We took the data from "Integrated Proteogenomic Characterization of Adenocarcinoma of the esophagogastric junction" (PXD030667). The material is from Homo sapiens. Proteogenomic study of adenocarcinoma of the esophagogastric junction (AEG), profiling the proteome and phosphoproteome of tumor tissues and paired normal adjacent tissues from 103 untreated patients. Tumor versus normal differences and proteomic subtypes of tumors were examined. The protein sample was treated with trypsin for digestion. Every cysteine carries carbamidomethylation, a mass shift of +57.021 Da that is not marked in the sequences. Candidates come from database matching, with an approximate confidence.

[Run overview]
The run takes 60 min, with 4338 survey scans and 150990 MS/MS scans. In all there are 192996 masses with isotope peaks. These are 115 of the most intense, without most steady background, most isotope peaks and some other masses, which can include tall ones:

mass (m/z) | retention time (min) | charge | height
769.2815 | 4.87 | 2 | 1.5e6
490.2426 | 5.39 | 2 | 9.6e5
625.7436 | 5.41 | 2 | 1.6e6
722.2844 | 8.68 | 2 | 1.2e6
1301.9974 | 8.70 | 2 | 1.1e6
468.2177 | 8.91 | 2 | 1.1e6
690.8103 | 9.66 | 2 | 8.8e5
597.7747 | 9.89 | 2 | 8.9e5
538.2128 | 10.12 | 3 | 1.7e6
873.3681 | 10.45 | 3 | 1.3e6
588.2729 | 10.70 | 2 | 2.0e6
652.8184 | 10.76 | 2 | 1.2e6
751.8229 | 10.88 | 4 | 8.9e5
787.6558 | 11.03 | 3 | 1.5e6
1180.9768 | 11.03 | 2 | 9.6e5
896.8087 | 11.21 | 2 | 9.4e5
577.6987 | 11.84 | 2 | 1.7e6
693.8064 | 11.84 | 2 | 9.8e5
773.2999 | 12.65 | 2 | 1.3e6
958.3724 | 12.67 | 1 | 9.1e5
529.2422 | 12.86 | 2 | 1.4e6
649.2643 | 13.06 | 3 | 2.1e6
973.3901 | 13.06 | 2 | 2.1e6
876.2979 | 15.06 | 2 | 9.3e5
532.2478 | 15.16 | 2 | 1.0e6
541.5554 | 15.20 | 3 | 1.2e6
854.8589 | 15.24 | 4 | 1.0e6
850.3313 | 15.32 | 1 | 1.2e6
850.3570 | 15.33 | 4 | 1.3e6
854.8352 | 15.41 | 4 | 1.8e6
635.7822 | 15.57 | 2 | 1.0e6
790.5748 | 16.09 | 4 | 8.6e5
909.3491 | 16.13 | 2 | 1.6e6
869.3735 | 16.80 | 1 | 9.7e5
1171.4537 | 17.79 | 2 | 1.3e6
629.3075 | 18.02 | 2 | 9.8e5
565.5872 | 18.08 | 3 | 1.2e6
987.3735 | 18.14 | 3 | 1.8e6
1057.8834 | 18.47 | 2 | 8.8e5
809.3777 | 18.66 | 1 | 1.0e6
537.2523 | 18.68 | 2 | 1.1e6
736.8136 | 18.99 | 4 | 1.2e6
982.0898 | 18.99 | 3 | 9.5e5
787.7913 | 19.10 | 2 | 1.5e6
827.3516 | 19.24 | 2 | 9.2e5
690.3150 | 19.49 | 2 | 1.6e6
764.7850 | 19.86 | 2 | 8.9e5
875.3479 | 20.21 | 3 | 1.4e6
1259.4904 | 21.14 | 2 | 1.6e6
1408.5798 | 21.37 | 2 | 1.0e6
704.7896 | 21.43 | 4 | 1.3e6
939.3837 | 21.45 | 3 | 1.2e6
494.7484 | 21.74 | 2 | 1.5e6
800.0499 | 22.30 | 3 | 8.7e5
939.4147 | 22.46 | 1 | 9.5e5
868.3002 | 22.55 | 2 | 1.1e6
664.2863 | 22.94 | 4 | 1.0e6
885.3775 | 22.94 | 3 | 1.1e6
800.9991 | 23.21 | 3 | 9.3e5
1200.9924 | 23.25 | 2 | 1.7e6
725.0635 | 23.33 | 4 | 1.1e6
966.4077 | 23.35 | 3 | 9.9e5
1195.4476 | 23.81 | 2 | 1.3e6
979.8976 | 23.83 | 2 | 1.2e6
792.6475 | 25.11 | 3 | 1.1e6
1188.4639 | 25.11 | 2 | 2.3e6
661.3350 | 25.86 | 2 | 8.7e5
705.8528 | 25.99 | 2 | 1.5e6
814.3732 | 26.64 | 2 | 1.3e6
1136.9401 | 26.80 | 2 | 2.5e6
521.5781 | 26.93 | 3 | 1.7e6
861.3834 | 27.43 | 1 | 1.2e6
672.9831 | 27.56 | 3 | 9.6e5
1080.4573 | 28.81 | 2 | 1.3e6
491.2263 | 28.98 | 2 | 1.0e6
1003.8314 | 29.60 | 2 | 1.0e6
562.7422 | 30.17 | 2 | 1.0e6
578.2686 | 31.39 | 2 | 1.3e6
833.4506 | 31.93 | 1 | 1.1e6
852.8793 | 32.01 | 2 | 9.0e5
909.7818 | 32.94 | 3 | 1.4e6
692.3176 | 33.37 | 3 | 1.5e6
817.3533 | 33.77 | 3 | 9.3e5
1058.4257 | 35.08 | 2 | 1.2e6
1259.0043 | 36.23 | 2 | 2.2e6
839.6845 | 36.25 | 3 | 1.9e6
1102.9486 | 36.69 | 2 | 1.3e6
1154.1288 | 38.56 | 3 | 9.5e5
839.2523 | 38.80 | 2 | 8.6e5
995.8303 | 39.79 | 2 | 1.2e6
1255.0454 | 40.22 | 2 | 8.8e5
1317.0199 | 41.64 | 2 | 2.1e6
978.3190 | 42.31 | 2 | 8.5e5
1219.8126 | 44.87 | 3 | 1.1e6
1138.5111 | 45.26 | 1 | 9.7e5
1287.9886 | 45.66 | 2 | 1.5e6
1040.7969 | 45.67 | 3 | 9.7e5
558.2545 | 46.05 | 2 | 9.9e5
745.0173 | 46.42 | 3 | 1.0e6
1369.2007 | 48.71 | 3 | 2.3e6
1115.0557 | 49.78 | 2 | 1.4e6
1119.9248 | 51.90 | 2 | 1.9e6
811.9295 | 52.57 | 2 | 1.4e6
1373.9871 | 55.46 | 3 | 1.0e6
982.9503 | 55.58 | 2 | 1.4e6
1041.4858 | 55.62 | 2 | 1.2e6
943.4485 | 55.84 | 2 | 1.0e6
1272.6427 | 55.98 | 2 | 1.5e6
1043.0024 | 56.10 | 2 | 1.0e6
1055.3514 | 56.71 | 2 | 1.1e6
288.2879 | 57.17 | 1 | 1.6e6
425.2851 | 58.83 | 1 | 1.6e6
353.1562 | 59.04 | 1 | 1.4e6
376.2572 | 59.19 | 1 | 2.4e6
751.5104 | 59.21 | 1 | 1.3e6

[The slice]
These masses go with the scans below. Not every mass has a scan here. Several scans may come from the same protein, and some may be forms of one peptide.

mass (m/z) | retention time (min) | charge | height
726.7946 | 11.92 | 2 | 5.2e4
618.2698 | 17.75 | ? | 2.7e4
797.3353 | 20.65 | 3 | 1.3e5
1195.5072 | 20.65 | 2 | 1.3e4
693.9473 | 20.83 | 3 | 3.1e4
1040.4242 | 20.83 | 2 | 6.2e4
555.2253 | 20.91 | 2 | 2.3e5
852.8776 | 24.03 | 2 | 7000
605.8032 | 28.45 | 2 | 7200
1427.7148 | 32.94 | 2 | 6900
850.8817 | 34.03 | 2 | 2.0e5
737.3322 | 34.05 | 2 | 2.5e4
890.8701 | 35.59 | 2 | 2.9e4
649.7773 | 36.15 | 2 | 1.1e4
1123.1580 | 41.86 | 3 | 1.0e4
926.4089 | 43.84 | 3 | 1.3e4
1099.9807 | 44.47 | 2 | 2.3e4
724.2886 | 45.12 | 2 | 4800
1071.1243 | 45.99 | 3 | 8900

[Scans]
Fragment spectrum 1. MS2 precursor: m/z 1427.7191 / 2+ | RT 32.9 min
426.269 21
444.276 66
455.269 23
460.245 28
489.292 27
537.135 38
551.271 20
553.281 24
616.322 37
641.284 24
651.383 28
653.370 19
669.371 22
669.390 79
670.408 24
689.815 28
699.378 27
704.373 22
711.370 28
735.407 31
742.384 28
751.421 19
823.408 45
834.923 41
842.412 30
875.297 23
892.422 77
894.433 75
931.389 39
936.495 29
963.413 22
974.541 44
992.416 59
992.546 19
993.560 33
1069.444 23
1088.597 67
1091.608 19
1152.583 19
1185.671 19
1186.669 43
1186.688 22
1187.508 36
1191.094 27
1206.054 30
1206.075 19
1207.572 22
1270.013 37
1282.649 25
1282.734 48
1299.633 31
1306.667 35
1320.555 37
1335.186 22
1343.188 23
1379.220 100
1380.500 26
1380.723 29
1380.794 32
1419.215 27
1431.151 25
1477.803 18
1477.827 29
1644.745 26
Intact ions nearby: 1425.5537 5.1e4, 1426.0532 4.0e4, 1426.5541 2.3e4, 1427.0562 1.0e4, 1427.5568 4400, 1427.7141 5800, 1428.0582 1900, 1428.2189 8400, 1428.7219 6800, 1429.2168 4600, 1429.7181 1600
Match: VISHDRDS(ph)PPPPPPPPPPPQPQPSLK, 0.80; alternatively VIS(ph)HDRDSPPPPPPPPPPPQPQPSLK, 0.10
Too few site-determining ions to place the modification firmly.
Assignments, assuming the first: 426.269: y4-H2O; 444.276: y4; 651.383: y6-H2O; 669.390: y6; 823.408: b7; 834.923: b16-H3PO4++; 892.422: b8-H3PO4; 974.541: y9-NH3; 1069.444: b9-H2O; 1088.597: y10; 1185.671: y11; 1206.075: b22++; 1282.734: y12; 1419.215: precursor-NH3++

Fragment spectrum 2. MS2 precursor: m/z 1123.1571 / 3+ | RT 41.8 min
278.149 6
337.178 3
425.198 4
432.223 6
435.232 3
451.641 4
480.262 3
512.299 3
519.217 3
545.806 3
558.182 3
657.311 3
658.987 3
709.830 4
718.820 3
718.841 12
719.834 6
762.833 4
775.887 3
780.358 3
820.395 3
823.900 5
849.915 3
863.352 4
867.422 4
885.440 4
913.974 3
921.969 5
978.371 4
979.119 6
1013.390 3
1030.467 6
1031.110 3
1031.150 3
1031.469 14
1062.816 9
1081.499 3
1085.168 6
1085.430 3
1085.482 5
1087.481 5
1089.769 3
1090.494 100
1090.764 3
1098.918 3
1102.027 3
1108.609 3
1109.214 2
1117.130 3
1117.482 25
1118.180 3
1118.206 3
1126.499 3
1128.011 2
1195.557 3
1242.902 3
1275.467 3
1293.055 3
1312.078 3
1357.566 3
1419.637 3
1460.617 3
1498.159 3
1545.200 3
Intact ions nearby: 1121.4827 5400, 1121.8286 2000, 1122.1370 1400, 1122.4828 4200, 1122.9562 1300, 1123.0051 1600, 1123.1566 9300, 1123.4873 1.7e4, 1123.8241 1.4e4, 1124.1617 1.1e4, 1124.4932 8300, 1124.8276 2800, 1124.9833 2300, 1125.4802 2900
Match: T(ph)PPGPPPPDDDEDDPVPLPVSGDKEEDAPHR, 0.60; alternatively other, 0.40
Assignments: 278.149: b3-H3PO4; 432.223: b5-H3PO4; 480.262: y4; 709.830: y13-H2O++; 718.841: y13++; 921.969: y17++; 1030.467: y29+++; 1062.816: y30+++; 1090.494: precursor-H3PO4+++; 1117.482: precursor-NH3+++; 1419.637: y26++; 1545.200: y29++

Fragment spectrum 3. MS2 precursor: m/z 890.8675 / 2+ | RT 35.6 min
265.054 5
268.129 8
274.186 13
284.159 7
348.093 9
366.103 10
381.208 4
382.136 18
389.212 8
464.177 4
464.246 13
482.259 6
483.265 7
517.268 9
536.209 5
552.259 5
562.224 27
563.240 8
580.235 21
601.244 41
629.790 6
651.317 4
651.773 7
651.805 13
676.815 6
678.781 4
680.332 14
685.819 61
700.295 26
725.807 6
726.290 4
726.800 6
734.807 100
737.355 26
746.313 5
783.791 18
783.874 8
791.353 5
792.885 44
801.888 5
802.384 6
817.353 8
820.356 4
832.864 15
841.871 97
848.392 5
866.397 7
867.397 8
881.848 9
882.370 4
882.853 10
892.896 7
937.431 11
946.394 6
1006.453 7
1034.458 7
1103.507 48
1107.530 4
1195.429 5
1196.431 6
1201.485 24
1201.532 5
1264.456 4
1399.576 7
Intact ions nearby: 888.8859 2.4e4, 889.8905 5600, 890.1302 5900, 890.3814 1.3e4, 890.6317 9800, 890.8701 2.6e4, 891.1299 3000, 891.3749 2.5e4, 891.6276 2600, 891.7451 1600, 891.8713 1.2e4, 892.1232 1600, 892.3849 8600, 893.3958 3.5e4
Match: TLS(ph)PTPS(ph)AEGYQDVR, 0.99
Assignments: 274.186: y2; 284.159: b3-H3PO4; 348.093: int S(ph)PT-H2O; 366.103: int S(ph)PT; 381.208: b4-H3PO4; 382.136: b3; 389.212: y3; 464.177: int GYQD; 482.259: b5-H3PO4; 517.268: y4; 552.259: y10-H3PO4++; 562.224: b5-H2O; 580.235: b5; 601.244: y10++; 651.773: y11++; 680.332: y5; 700.295: y12++; 734.807: y13-H3PO4++; 737.355: y6; 746.313: b7-H3PO4; 783.791: y13++; 791.353: y14-H3PO4++; 817.353: b8-H3PO4; 841.871: precursor-H3PO4++; 848.392: y7-H2O; 866.397: y7; 867.397: y7 13C; 881.848: precursor-H2O++; 937.431: y8; 946.394: b9-H3PO4; 1006.453: y9-H3PO4; 1103.507: y10-H3PO4; 1201.485: y10; 1264.456: b11; 1399.576: y12

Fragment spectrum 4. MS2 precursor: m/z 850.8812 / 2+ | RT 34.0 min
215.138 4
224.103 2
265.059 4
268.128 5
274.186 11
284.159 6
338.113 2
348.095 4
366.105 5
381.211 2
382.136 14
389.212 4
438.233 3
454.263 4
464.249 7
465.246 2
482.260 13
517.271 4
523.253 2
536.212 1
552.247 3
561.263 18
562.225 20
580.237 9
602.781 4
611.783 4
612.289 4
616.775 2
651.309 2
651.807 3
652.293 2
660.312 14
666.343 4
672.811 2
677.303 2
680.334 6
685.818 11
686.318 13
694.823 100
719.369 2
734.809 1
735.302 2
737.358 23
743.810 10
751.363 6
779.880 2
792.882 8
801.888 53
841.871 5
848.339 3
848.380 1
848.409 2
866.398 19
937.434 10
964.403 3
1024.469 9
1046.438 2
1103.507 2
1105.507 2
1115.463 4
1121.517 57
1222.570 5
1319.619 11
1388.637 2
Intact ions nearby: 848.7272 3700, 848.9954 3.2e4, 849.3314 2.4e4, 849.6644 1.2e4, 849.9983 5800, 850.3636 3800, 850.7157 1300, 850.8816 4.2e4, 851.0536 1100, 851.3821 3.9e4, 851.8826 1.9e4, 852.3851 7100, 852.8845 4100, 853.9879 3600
Relative to scan 3, this peptide measures about 79.97 Da lighter. Recurring here: that scan's b5, y2, y3, y4, y5, y6, y7 and y8. Shifted by that mass, divided by the ion's charge: scan 3's y10 to 1121.517, y10++ to 561.263, y11++ to 611.783, y12 to 1319.619, y12++ to 660.312.
Match: TLS(ph)PTPSAEGYQDVR, 0.99
Assignments: 215.138: b2; 265.059: int S(ph)P; 274.186: y2; 284.159: b3-H3PO4; 348.095: int S(ph)PT-H2O; 366.105: int S(ph)PT; 381.211: b4-H3PO4; 382.136: b3; 389.212: y3; 482.260: b5-H3PO4; 517.271: y4; 561.263: y10++; 562.225: b5-H2O; 580.237: b5; 602.781: y11-H2O++; 611.783: y11++; 612.289: y11++ 13C; 651.309: y12-H2O++; 651.807: y12-NH3++; 660.312: y12++; 666.343: b7-H3PO4; 680.334: y5; 694.823: y13-H3PO4++; 734.809: y13-H2O++; 735.302: y13-NH3++; 737.358: y6; 743.810: y13++; 751.363: y14-H3PO4++; 801.888: precursor-H3PO4++; 841.871: precursor-H2O++; 848.380: y7-H2O; 866.398: y7; 937.434: y8; 964.403: b9; 1024.469: y9; 1103.507: y10-H2O; 1121.517: y10; 1222.570: y11; 1319.619: y12; 1388.637: y13-H3PO4

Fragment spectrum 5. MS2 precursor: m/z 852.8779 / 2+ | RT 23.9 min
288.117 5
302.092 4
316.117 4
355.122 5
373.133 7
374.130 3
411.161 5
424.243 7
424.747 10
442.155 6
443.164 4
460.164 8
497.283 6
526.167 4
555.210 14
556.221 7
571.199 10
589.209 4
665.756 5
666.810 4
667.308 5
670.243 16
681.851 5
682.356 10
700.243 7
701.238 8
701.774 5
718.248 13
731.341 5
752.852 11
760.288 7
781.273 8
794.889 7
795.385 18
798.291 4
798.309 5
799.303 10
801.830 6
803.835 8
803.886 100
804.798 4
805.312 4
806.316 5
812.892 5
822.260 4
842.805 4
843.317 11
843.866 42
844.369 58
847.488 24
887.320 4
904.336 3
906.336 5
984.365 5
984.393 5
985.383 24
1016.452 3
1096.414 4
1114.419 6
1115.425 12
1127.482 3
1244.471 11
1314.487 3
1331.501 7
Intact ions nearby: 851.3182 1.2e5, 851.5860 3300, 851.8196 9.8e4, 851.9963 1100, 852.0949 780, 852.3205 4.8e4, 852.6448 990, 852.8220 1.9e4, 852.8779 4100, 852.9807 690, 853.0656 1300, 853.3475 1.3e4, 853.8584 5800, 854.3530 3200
Match: EDQFNGS(ph)PPRPQPR, 0.40; alternatively other, 0.60
Assignments: 355.122: b3-H2O; 373.133: b3; 424.243: y7++; 497.283: y4; 666.810: y11++; 667.308: y11++ 13C; 681.851: y12-H3PO4++; 760.288: b7-H3PO4; 803.886: precursor-H3PO4++; 843.866: precursor-H2O++; 844.369: precursor-NH3++; 847.488: y7

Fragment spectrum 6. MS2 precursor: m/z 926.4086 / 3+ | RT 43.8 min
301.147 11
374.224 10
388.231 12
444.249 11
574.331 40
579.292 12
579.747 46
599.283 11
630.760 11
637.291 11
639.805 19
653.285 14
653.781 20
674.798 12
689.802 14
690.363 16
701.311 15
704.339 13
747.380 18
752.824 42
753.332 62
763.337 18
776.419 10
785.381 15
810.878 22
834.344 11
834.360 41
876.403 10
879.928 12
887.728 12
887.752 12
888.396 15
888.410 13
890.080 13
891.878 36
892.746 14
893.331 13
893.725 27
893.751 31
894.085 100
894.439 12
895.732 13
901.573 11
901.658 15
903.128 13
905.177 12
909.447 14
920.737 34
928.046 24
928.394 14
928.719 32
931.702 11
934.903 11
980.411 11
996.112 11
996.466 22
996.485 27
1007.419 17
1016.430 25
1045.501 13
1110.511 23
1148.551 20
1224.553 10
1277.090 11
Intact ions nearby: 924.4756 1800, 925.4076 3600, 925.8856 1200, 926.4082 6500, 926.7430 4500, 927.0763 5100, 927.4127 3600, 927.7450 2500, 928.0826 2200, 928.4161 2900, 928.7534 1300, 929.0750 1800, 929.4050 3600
Match: N(deam)GLHRPVS(ph)TDFAQYNSYGDVSGGVR, 0.80; alternatively other, 0.20
Assignments: 301.147: int VSGG; 388.231: y4; 574.331: y6; 579.292: b5; 579.747: b10++; 637.291: y12++; 639.805: b12-H3PO4++; 653.285: b11++; 653.781: b11++ 13C; 701.311: y13++; 752.824: b13++; 753.332: b13++ 13C; 785.381: b14-H3PO4++; 834.360: b14++; 893.751: precursor-H3PO4+++; 909.447: y9; 920.737: precursor-NH3+++; 934.903: b16++; 996.466: y10; 1007.419: b17-H2O++; 1016.430: b17++; 1110.511: y11

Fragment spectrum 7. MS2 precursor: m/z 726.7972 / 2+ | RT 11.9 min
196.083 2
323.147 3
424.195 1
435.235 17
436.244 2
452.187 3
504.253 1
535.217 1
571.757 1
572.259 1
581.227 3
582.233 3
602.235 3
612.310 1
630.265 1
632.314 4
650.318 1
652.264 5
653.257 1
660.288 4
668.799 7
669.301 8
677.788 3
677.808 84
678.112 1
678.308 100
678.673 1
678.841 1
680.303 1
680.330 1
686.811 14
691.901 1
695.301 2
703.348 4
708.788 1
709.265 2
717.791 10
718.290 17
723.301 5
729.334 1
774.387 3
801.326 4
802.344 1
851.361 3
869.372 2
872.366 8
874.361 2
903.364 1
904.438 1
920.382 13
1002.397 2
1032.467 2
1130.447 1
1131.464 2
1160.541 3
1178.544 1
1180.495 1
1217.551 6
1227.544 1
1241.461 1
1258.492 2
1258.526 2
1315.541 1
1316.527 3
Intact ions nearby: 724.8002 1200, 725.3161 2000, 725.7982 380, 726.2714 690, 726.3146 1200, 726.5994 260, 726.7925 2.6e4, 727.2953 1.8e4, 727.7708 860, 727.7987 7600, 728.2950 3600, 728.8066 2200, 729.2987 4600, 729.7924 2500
Match: HGQEEAAQS(ph)PYR, 0.99
Assignments: 323.147: b3; 424.195: a4; 435.235: y3; 452.187: b4; 504.253: y4-H3PO4; 581.227: b5; 602.235: y4; 632.314: y5-H3PO4; 652.264: b6; 677.808: precursor-H3PO4++; 678.308: precursor-H3PO4++ 13C; 703.348: y6-H3PO4; 717.791: precursor-H2O++; 718.290: precursor-NH3++; 723.301: b7; 774.387: y7-H3PO4; 801.326: y6; 851.361: b8; 872.366: y7; 920.382: b9-H3PO4; 1032.467: y9-H3PO4; 1130.447: y9; 1160.541: y10-H3PO4; 1180.495: b11-H3PO4; 1217.551: y11-H3PO4; 1241.461: y10-NH3; 1258.526: y10; 1315.541: y11

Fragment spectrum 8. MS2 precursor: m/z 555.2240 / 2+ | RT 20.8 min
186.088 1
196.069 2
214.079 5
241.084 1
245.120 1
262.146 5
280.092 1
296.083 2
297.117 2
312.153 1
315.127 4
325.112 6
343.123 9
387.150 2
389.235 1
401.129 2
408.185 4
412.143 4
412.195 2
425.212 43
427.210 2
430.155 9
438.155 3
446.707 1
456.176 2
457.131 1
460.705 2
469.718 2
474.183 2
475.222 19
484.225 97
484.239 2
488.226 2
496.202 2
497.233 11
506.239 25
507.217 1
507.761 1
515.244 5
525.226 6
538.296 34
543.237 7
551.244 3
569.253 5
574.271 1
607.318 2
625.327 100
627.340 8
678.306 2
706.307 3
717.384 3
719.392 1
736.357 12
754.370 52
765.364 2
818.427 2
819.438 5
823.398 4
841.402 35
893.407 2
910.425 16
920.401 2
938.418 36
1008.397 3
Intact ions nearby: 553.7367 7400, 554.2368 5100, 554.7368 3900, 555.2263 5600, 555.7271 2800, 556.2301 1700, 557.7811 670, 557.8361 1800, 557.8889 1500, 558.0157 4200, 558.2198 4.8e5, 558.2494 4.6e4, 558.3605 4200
Match: TS(ph)SESIYSR, 0.95
Assignments: 245.120: y2-NH3; 262.146: y2; 387.150: b4-H3PO4; 408.185: y3-NH3; 412.195: y7-H2O++; 425.212: y3; 474.183: b5-H3PO4; 506.239: precursor-H3PO4++; 538.296: y4; 607.318: y5-H2O; 625.327: y5; 736.357: y6-H2O; 754.370: y6; 823.398: y7-H2O; 841.402: y7; 910.425: y8-H3PO4; 1008.397: y8

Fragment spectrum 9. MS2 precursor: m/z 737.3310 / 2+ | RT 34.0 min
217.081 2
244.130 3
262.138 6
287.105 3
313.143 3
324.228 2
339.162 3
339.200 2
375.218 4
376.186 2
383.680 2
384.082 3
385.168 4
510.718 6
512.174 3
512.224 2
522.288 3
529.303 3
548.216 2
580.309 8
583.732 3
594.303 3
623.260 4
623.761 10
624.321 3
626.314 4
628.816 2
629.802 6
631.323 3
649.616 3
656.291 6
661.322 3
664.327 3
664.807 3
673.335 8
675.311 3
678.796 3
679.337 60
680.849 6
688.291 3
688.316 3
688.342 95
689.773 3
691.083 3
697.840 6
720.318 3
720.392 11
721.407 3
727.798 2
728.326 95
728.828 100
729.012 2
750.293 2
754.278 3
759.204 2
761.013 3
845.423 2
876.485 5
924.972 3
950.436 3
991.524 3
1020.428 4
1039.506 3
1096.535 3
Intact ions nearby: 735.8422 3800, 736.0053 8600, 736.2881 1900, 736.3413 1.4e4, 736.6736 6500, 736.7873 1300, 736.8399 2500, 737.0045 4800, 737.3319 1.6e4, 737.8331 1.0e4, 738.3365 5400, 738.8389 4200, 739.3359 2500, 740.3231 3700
Match: ESS(ph)VDRPTFLDK, 0.98
Assignments: 217.081: b2; 244.130: y2-H2O; 262.138: y2; 375.218: y3; 376.186: int FLD; 384.082: b3; 385.168: b4-H3PO4; 522.288: y4; 580.309: y10-H3PO4++; 656.291: b6-H3PO4; 688.342: precursor-H3PO4++; 720.392: y6; 728.326: precursor-H2O++; 728.828: precursor-NH3++; 754.278: b6; 876.485: y7; 991.524: y8

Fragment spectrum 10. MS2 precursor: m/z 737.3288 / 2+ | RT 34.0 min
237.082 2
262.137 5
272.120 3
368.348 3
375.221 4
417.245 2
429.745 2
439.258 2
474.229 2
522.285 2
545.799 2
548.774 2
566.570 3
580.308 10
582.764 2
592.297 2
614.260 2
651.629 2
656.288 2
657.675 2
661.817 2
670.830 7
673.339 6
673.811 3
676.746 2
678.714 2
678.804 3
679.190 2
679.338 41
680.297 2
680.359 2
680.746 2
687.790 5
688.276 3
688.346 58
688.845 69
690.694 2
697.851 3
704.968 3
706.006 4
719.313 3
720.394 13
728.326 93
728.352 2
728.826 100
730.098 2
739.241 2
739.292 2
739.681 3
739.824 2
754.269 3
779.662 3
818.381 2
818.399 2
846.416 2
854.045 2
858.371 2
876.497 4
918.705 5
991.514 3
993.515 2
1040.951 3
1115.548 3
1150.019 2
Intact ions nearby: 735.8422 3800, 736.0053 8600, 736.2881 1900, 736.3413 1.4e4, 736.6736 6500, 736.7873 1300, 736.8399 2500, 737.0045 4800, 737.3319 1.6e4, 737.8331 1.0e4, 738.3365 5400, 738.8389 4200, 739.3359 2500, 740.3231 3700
The same precursor as scan 9 and at about the same time. The peaks in common include that scan's b6, y2, y3, y4, y6, y7 and y8.
Match: ESS(ph)VDRPTFLDK, 0.85; alternatively ES(ph)SVDRPTFLDK, 0.10
Too few site-determining ions to place the modification firmly.
Assignments, assuming the first: 262.137: y2; 375.221: y3; 429.745: y7-H2O++; 522.285: y4; 545.799: y9++; 580.308: y10-H3PO4++; 656.288: b6-H3PO4; 688.346: precursor-H3PO4++; 688.845: precursor-H3PO4++ 13C; 720.394: y6; 728.326: precursor-H2O++; 728.826: precursor-NH3++; 754.269: b6; 876.497: y7; 991.514: y8

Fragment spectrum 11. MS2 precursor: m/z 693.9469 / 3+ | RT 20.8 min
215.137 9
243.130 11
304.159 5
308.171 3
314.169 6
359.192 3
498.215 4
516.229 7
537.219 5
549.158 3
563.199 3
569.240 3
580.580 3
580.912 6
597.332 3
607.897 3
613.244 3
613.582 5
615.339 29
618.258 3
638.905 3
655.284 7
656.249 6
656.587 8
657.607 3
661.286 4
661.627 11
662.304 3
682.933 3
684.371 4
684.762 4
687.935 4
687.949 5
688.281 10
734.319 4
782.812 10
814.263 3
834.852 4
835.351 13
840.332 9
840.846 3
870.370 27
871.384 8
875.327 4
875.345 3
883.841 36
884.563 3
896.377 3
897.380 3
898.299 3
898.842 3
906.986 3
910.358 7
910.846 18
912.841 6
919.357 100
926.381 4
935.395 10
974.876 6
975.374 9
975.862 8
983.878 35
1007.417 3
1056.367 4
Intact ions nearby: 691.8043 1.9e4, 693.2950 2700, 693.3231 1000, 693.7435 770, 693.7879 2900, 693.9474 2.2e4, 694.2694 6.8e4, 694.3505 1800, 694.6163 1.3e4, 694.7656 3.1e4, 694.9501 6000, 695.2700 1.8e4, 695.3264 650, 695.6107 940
Match: LEASDCDHQQNS(ph)PTLER, 0.99
Assignments: 215.137: a2; 243.130: b2; 304.159: y2; 308.171: y5++; 314.169: b3; 498.215: b5-H2O; 516.229: b5; 597.332: y5-H2O; 613.244: y15+++; 613.582: y15+++ 13C; 615.339: y5; 661.286: precursor-H3PO4+++; 684.371: y6-H3PO4; 687.949: precursor-H2O+++; 688.281: precursor-NH3+++; 782.812: y12++; 834.852: y14-H3PO4++; 840.332: y13++; 870.370: y15-H3PO4++; 875.327: y14-NH3++; 883.841: y14++; 896.377: y7; 897.380: y7 13C; 910.358: y15-H2O++; 910.846: y15-NH3++; 919.357: y15++; 974.876: y16-H2O++; 975.374: y16-NH3++; 983.878: y16++; 1007.417: y8-NH3

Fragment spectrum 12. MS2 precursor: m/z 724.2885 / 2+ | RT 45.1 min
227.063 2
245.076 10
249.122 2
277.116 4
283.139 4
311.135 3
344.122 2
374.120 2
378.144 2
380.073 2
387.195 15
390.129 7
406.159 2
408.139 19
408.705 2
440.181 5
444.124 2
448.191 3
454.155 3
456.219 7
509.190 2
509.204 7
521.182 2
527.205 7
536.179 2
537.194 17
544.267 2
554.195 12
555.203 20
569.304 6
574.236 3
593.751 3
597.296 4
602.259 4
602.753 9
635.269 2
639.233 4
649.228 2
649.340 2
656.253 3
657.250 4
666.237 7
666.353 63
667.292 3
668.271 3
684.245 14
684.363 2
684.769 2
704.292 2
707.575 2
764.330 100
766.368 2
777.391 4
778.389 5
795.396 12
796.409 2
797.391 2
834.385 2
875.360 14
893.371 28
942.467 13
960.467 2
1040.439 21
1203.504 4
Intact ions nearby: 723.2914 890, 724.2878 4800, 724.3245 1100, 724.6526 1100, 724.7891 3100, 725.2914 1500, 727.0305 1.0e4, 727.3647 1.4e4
Match: EDYFEPIS(ph)PDR, 0.99
Assignments: 227.063: b2-H2O; 245.076: b2; 249.122: int FE-CO; 277.116: int FE; 378.144: int PIS(ph); 387.195: y3; 390.129: b3-H2O; 408.139: b3; 440.181: int YFE; 456.219: y4-H3PO4; 536.179: y4-H2O; 537.194: b4-H2O; 554.195: y4; 555.203: b4; 569.304: y5-H3PO4; 602.259: y9++; 656.253: a5; 666.237: b5-H2O; 666.353: y6-H3PO4; 684.245: b5; 764.330: y6; 795.396: y7-H3PO4; 875.360: y7-H2O; 893.371: y7; 942.467: y8-H3PO4; 1040.439: y8; 1203.504: y9

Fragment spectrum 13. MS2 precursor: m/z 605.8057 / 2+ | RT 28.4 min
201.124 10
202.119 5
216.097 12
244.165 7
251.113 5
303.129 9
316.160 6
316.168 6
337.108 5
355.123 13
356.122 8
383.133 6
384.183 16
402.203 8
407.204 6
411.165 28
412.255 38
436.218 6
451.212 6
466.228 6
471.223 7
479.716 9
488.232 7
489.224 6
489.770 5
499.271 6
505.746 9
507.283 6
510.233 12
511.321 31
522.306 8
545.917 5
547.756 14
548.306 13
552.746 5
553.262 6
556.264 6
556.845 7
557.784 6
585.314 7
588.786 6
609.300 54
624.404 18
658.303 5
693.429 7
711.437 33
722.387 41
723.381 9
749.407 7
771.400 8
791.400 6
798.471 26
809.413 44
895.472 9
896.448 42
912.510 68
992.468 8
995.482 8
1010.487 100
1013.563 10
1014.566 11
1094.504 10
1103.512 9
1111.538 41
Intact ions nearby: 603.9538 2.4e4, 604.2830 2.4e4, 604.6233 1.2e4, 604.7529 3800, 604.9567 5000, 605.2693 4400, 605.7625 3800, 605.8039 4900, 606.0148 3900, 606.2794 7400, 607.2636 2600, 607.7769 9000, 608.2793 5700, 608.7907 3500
Match: VTNSSIVVS(ph)PK, 0.99
Assignments: 201.124: b2; 216.097: int TN; 244.165: y2; 303.129: int TNS; 384.183: b4-H2O; 402.203: b4; 411.165: y3; 412.255: y4-H3PO4; 471.223: b5-H2O; 489.224: b5; 505.746: y9++; 507.283: y10-H3PO4++; 510.233: y4; 511.321: y5-H3PO4; 547.756: y10-NH3++; 556.264: y10++; 609.300: y5; 624.404: y6-H3PO4; 711.437: y7-H3PO4; 722.387: y6; 791.400: y7-H2O; 798.471: y8-H3PO4; 809.413: y7; 896.448: y8; 912.510: y9-H3PO4; 992.468: y9-H2O; 1010.487: y9; 1013.563: y10-H3PO4; 1014.566: y10-H3PO4 13C; 1094.504: y10-NH3; 1111.538: y10

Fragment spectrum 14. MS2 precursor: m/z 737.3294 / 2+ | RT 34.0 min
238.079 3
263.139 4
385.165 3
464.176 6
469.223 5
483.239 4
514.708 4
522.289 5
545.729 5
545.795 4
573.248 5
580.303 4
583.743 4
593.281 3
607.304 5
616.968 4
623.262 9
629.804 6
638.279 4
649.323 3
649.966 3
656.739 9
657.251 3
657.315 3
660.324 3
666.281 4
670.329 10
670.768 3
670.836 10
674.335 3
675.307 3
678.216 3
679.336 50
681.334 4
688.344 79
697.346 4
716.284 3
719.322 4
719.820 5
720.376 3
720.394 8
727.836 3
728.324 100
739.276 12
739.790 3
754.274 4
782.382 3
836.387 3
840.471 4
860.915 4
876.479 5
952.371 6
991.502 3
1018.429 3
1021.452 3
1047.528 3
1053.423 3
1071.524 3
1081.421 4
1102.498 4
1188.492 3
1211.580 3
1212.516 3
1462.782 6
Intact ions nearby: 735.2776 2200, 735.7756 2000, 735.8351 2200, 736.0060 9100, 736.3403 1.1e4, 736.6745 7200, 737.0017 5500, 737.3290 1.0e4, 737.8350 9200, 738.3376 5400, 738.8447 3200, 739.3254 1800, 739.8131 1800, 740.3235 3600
The same precursor as scan 10 and at about the same time. Shared peaks include scan 10's b6, y4, y6, y7, y8 and y9++.
Match: ESS(ph)VDRPTFLDK, 0.85; alternatively ES(ph)SVDRPTFLDK, 0.10
Too few site-determining ions to place the modification firmly.
Assignments, assuming the first: 385.165: b4-H3PO4; 522.289: y4; 545.795: y9++; 580.303: y10-H3PO4++; 688.344: precursor-H3PO4++; 720.394: y6; 728.324: precursor-H2O++; 754.274: b6; 876.479: y7; 952.371: b8; 991.502: y8; 1081.421: b9-H2O; 1212.516: b10

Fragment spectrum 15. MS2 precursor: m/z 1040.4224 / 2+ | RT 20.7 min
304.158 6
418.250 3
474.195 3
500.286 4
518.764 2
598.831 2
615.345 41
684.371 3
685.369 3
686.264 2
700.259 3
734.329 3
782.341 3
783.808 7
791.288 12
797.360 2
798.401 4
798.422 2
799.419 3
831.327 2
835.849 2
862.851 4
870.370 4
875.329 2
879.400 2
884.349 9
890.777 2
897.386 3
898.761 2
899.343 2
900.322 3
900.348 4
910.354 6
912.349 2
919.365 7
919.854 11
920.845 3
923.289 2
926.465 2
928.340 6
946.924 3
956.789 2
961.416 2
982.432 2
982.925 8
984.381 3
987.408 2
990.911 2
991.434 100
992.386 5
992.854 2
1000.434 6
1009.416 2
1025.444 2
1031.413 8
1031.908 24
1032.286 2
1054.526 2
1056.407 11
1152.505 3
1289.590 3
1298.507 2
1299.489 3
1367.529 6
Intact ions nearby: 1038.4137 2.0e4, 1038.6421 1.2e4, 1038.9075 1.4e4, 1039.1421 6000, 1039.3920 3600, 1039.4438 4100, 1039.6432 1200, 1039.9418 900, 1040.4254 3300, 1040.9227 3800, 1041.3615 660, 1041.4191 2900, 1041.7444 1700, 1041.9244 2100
The same neutral mass as scan 11, in a different charge state and at about the same time. Recurring here: that scan's y2, y5 and y15++.
Match: LEASDCDHQQNS(ph)PTLER, 0.99
Assignments: 304.158: y2; 500.286: y4-H2O; 615.345: y5; 684.371: y6-H3PO4; 782.341: y6; 791.288: b7; 798.401: y7-H3PO4; 831.327: y13-H2O++; 870.370: y15-H3PO4++; 875.329: y14-NH3++; 900.348: a8; 919.365: y15++; 926.465: y8-H3PO4; 928.340: b8; 991.434: precursor-H3PO4++; 1031.413: precursor-H2O++; 1031.908: precursor-NH3++; 1054.526: y9-H3PO4; 1056.407: b9; 1152.505: y9; 1298.507: b11; 1367.529: b12-H3PO4

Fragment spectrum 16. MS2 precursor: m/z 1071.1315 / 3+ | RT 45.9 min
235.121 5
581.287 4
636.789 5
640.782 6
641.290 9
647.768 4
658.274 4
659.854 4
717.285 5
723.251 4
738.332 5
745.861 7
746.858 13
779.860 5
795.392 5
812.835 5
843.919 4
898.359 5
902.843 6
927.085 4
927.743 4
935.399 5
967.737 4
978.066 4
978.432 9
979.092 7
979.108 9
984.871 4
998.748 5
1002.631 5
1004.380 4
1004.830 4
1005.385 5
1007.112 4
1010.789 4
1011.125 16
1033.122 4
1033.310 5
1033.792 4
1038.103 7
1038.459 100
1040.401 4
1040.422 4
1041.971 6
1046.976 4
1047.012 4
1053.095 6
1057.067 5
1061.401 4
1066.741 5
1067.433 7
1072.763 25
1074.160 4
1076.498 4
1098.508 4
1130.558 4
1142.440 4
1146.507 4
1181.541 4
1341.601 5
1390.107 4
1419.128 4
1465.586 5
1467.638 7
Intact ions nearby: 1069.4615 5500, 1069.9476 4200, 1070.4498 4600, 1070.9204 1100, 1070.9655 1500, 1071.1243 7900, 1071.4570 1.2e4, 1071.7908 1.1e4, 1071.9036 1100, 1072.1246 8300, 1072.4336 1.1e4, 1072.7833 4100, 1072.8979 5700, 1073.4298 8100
Match: T(ph)PPGPPPPDDDEDDPVPLPVSGDKEEDAPH, 0.60; alternatively other, 0.40
Assignments: 640.782: y12++; 745.861: y14++; 795.392: y15++; 843.919: y16++; 978.432: y28+++; 1010.789: y29+++; 1038.459: precursor-H3PO4+++; 1067.433: y10-NH3; 1341.601: y25++; 1390.107: y26++

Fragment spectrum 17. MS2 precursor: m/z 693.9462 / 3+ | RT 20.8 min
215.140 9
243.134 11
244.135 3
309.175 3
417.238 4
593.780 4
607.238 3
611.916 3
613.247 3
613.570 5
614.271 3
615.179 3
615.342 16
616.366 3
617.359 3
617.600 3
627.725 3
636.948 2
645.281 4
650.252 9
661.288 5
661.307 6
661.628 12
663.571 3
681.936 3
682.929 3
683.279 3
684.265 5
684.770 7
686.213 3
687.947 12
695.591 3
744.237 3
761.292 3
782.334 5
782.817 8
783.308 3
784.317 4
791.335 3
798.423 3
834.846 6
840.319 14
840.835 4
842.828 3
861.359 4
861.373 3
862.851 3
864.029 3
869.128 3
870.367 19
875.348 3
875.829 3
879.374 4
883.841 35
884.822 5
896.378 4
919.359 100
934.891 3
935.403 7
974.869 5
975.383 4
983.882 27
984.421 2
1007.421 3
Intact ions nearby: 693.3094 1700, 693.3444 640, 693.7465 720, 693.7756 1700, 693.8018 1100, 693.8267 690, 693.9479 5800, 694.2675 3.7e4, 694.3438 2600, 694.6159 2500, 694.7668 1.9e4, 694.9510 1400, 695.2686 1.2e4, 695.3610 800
The same precursor as scan 11 and at about the same time. Shared peaks include that scan's b2, y5, y7, y12++, y13++, y14++, y15++ and y16++.
Match: LEASDCDHQQNS(ph)PTLER, 0.99
Assignments: 215.140: a2; 243.134: b2; 417.238: y3; 615.342: y5; 645.281: y10++; 661.288: precursor-H3PO4+++; 661.628: precursor-H3PO4+++ 13C; 684.265: b12-H3PO4++; 684.770: b12-H3PO4++ 13C; 687.947: precursor-H2O+++; 782.334: y6; 782.817: y12++; 783.308: b14-H3PO4++; 791.335: y13-H3PO4++; 798.423: y7-H3PO4; 834.846: y14-H3PO4++; 840.319: y13++; 870.367: y15-H3PO4++; 879.374: y7-NH3; 883.841: y14++; 896.378: y7; 919.359: y15++; 934.891: y16-H3PO4++; 974.869: y16-H2O++; 975.383: y16-NH3++; 983.882: y16++; 1007.421: y8-NH3

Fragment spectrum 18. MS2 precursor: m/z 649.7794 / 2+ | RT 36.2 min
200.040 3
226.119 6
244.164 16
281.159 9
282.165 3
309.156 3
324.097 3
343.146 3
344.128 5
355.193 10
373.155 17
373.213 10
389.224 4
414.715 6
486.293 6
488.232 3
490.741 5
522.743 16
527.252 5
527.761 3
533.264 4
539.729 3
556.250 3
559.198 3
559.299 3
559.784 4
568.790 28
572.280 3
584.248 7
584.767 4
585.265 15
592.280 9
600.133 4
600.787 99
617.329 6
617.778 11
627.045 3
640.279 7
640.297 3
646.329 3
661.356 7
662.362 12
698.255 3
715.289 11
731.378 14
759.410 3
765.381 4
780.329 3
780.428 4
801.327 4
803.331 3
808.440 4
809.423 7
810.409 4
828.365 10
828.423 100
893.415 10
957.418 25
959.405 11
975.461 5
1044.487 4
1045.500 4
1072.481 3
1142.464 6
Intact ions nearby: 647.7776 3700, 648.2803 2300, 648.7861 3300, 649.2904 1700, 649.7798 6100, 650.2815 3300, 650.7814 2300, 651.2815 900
Match: GVS(ph)M(ox)PNMLEPK, 0.99
Assignments: 226.119: b3-H3PO4; 244.164: y2; 324.097: b3; 355.193: y3-H2O; 373.155: b4-H3PO4; 373.213: y3; 414.715: y7++; 486.293: y4; 488.232: y8++; 522.743: y9-H3PO4++; 572.280: y10-H3PO4++; 584.248: b6-H3PO4; 585.265: int PNMLE; 600.787: precursor-H3PO4++; 617.329: y5; 617.778: precursor-CH4SO++; 715.289: b7-H3PO4; 731.378: y6; 810.409: y7-H2O; 828.365: b8-H3PO4; 828.423: y7; 957.418: b9-H3PO4; 975.461: y8; 1044.487: y9-H3PO4; 1142.464: y9

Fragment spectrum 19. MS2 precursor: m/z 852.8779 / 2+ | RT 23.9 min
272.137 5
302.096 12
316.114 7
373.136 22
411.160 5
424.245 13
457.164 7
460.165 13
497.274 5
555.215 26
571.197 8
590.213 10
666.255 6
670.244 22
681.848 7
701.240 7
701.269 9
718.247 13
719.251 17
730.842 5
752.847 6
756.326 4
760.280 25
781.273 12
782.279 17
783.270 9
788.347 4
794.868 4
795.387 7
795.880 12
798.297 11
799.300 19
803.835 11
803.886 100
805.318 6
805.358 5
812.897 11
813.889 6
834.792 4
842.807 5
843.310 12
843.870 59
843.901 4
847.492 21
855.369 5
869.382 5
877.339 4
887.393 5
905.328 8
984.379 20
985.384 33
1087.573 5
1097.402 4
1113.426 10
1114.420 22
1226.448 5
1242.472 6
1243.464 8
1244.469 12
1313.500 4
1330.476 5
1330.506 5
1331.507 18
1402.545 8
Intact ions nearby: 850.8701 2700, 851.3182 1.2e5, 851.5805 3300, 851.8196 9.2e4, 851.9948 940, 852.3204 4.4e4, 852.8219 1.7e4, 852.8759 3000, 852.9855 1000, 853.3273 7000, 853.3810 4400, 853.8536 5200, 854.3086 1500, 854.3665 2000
Match: EDQFNGS(ph)PPRPQPR, 0.75; alternatively other, 0.25
Assignments: 373.136: b3; 424.245: y7++; 497.274: y4; 681.848: y12-H3PO4++; 730.842: y12++; 760.280: b7-H3PO4; 788.347: y13++; 803.886: precursor-H3PO4++; 843.870: precursor-H2O++; 847.492: y7; 1087.573: y10-H3PO4

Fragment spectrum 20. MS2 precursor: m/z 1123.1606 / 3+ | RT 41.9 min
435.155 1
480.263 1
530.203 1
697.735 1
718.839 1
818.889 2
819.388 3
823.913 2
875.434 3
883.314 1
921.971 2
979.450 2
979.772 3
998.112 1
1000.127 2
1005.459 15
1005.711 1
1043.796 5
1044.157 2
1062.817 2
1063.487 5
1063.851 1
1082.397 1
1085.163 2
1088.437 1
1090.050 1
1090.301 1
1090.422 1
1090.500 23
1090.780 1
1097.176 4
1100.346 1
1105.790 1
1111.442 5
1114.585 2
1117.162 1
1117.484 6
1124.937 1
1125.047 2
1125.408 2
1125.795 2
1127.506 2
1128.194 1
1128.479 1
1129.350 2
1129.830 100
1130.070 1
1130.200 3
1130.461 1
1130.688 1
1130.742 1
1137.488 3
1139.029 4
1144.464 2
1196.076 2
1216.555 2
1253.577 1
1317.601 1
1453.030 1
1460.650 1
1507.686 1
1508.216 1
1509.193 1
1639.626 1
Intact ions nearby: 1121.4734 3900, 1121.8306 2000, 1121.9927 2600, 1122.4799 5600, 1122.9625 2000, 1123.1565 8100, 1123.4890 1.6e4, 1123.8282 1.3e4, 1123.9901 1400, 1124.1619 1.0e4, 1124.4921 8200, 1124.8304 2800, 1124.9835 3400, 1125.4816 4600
Match: T(ph)PPGPPPPDDDEDDPVPLPVSGDKEEDAPHR, 0.60; alternatively other, 0.40
Assignments: 480.263: y4; 530.203: b5; 718.839: y13++; 823.913: y15++; 921.971: y17++; 1062.817: y30+++; 1090.500: precursor-H3PO4+++; 1117.162: precursor-H2O+++; 1117.484: precursor-NH3+++; 1216.555: y22++

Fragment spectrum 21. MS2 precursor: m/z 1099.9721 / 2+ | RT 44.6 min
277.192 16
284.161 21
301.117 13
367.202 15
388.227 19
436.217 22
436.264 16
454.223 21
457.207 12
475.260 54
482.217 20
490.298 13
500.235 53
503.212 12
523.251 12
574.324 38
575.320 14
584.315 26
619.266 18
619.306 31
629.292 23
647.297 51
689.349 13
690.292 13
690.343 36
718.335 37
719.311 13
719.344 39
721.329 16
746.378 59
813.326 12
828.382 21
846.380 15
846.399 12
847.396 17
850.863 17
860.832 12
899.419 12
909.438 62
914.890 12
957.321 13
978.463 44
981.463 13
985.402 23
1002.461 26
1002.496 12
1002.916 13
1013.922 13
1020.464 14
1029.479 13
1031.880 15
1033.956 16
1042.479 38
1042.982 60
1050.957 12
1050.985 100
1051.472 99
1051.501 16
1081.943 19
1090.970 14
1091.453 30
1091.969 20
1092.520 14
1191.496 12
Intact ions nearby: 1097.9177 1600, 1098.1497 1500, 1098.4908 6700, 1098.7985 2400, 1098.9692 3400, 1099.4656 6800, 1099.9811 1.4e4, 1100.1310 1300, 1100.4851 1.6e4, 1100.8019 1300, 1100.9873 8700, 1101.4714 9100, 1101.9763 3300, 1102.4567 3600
Match: PVSTDFAQYNS(ph)YGDVSGGVR, 0.99
Assignments: 284.161: b3; 367.202: b4-H2O; 388.227: y4; 475.260: y5; 482.217: b5-H2O; 500.235: b5; 574.324: y6; 619.306: a6; 629.292: b6-H2O; 647.297: b6; 689.349: y7; 690.343: a7; 718.335: b7; 746.378: y8; 828.382: b8-H2O; 846.399: b8; 909.438: y9; 978.463: y10-H3PO4; 1002.461: y19-H3PO4++; 1050.985: precursor-H3PO4++; 1090.970: precursor-H2O++; 1091.453: precursor-NH3++; 1092.520: y11-H3PO4

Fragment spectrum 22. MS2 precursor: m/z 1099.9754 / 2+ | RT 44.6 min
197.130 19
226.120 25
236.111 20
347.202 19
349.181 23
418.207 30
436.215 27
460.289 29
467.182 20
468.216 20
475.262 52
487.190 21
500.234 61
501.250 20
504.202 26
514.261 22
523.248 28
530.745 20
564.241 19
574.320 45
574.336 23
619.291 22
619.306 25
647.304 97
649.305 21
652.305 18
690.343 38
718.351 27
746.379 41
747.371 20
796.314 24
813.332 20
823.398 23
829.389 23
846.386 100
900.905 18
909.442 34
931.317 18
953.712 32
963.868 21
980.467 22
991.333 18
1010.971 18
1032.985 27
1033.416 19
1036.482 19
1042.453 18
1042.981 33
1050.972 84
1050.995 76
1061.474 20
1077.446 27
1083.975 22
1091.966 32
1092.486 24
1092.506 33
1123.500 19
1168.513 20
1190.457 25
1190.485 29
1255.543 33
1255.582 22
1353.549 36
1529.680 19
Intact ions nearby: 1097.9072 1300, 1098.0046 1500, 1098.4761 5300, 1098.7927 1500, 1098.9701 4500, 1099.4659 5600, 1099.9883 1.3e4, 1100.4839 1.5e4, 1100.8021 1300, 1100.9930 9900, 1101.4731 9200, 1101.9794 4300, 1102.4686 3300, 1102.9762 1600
The same precursor as scan 21 and at about the same time. Recurring here: that scan's b5, b6, y5, y6, y8 and y9.
Match: PVSTDFAQYNS(ph)YGDVSGGVR, 0.99
Assignments: 197.130: b2; 475.262: y5; 500.234: b5; 574.336: y6; 619.306: a6; 647.304: b6; 746.379: y8; 909.442: y9; 1042.453: y19-H2O++; 1050.995: precursor-H3PO4++; 1092.506: y11-H3PO4; 1123.500: b10; 1190.485: y11; 1255.582: y12-H3PO4; 1353.549: y12

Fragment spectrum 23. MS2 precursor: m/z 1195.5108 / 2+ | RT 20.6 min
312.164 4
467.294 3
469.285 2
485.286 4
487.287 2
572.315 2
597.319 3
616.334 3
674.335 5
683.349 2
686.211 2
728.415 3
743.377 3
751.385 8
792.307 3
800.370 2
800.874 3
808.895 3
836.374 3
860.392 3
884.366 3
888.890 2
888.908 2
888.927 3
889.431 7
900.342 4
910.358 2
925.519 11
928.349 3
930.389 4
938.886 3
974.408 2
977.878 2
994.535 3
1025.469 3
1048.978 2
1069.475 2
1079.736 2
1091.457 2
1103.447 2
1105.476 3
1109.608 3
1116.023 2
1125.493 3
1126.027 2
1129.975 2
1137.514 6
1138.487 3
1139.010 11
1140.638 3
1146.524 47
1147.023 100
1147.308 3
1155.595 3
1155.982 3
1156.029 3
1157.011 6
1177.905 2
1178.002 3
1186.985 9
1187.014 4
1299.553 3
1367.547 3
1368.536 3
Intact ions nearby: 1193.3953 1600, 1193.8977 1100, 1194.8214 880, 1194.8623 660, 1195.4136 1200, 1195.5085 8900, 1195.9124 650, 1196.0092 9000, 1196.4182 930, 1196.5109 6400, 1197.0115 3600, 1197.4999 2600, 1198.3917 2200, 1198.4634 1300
Match: LEASDCDHQQNS(ph)PTLERPGR, 0.90
Assignments: 312.164: y3-NH3; 485.286: y4; 597.319: y5-NH3; 751.385: y13-H3PO4++; 800.370: y13++; 800.874: y13++ 13C; 808.895: y14-H3PO4++; 888.908: y15-H3PO4++; 925.519: y8; 928.349: b8; 994.535: y9-H3PO4; 1025.469: y18-H3PO4++; 1129.975: y19-H2O++; 1146.524: precursor-H3PO4++; 1147.023: precursor-H3PO4++ 13C; 1187.014: precursor-NH3++; 1367.547: b12-H3PO4

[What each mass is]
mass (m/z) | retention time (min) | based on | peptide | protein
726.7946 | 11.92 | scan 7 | HGQEEAAQS(ph)PYR | FBXO6
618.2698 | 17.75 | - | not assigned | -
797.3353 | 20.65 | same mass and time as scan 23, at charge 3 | LEASDCDHQQNS(ph)PTLERPGR | NMNAT1
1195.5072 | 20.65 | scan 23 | LEASDCDHQQNS(ph)PTLERPGR | NMNAT1
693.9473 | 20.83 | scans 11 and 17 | LEASDCDHQQNS(ph)PTLER | NMNAT1
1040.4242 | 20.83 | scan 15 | LEASDCDHQQNS(ph)PTLER | NMNAT1
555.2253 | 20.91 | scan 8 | TS(ph)SESIYSR | ABLIM1
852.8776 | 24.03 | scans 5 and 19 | EDQFNGS(ph)PPRPQPR (uncertain) | VIRMA, if the peptide is right
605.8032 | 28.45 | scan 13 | VTNSSIVVS(ph)PK | FBXO6
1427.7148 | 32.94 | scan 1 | VISHDRDS(ph)PPPPPPPPPPPQPQPSLK (site uncertain) | VIRMA
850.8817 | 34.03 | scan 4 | TLS(ph)PTPSAEGYQDVR | ABLIM1
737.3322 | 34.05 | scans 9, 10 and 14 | ESS(ph)VDRPTFLDK | TNRC6C
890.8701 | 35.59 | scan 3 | TLS(ph)PTPS(ph)AEGYQDVR | ABLIM1
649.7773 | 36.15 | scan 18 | GVS(ph)M(ox)PNMLEPK | ABLIM1
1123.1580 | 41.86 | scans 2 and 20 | T(ph)PPGPPPPDDDEDDPVPLPVSGDKEEDAPHR (uncertain) | VIRMA, if the peptide is right
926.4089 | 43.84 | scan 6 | N(deam)GLHRPVS(ph)TDFAQYNSYGDVSGGVR (uncertain) | ABLIM1, if the peptide is right
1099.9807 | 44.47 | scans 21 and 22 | PVSTDFAQYNS(ph)YGDVSGGVR | ABLIM1
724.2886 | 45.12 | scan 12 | EDYFEPIS(ph)PDR | VIRMA
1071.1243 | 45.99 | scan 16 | T(ph)PPGPPPPDDDEDDPVPLPVSGDKEEDAPH (uncertain) | VIRMA, if the peptide is right

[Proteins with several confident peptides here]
- Scans 1 and 12: 2 peptides of Protein virilizer homolog (VIRMA, Q69YN4). These scans cover residues 131-156 and 215-225 of its 1812 residues. Scans 2, 5, 16, 19 and 20 may belong here too.
- Scans 3, 4, 8, 18, 21 and 22: 4 peptides of Actin-binding LIM protein 1 (ABLIM1, O14639). These scans cover residues 351-359, 429-443, 667-686 and 704-714 of its 778 residues. Scan 6 may belong here too.
- Scans 7 and 13: 2 peptides of F-box only protein 6 (FBXO6, Q9NRD1). These scans cover residues 250-260 and 276-287 of its 293 residues.
- Scans 11, 15, 17 and 23: 2 peptides of Nicotinamide/nicotinic acid mononucleotide adenylyltransferase 1 (NMNAT1, Q9HAN9). These scans cover residues 106-125 of its 279 residues.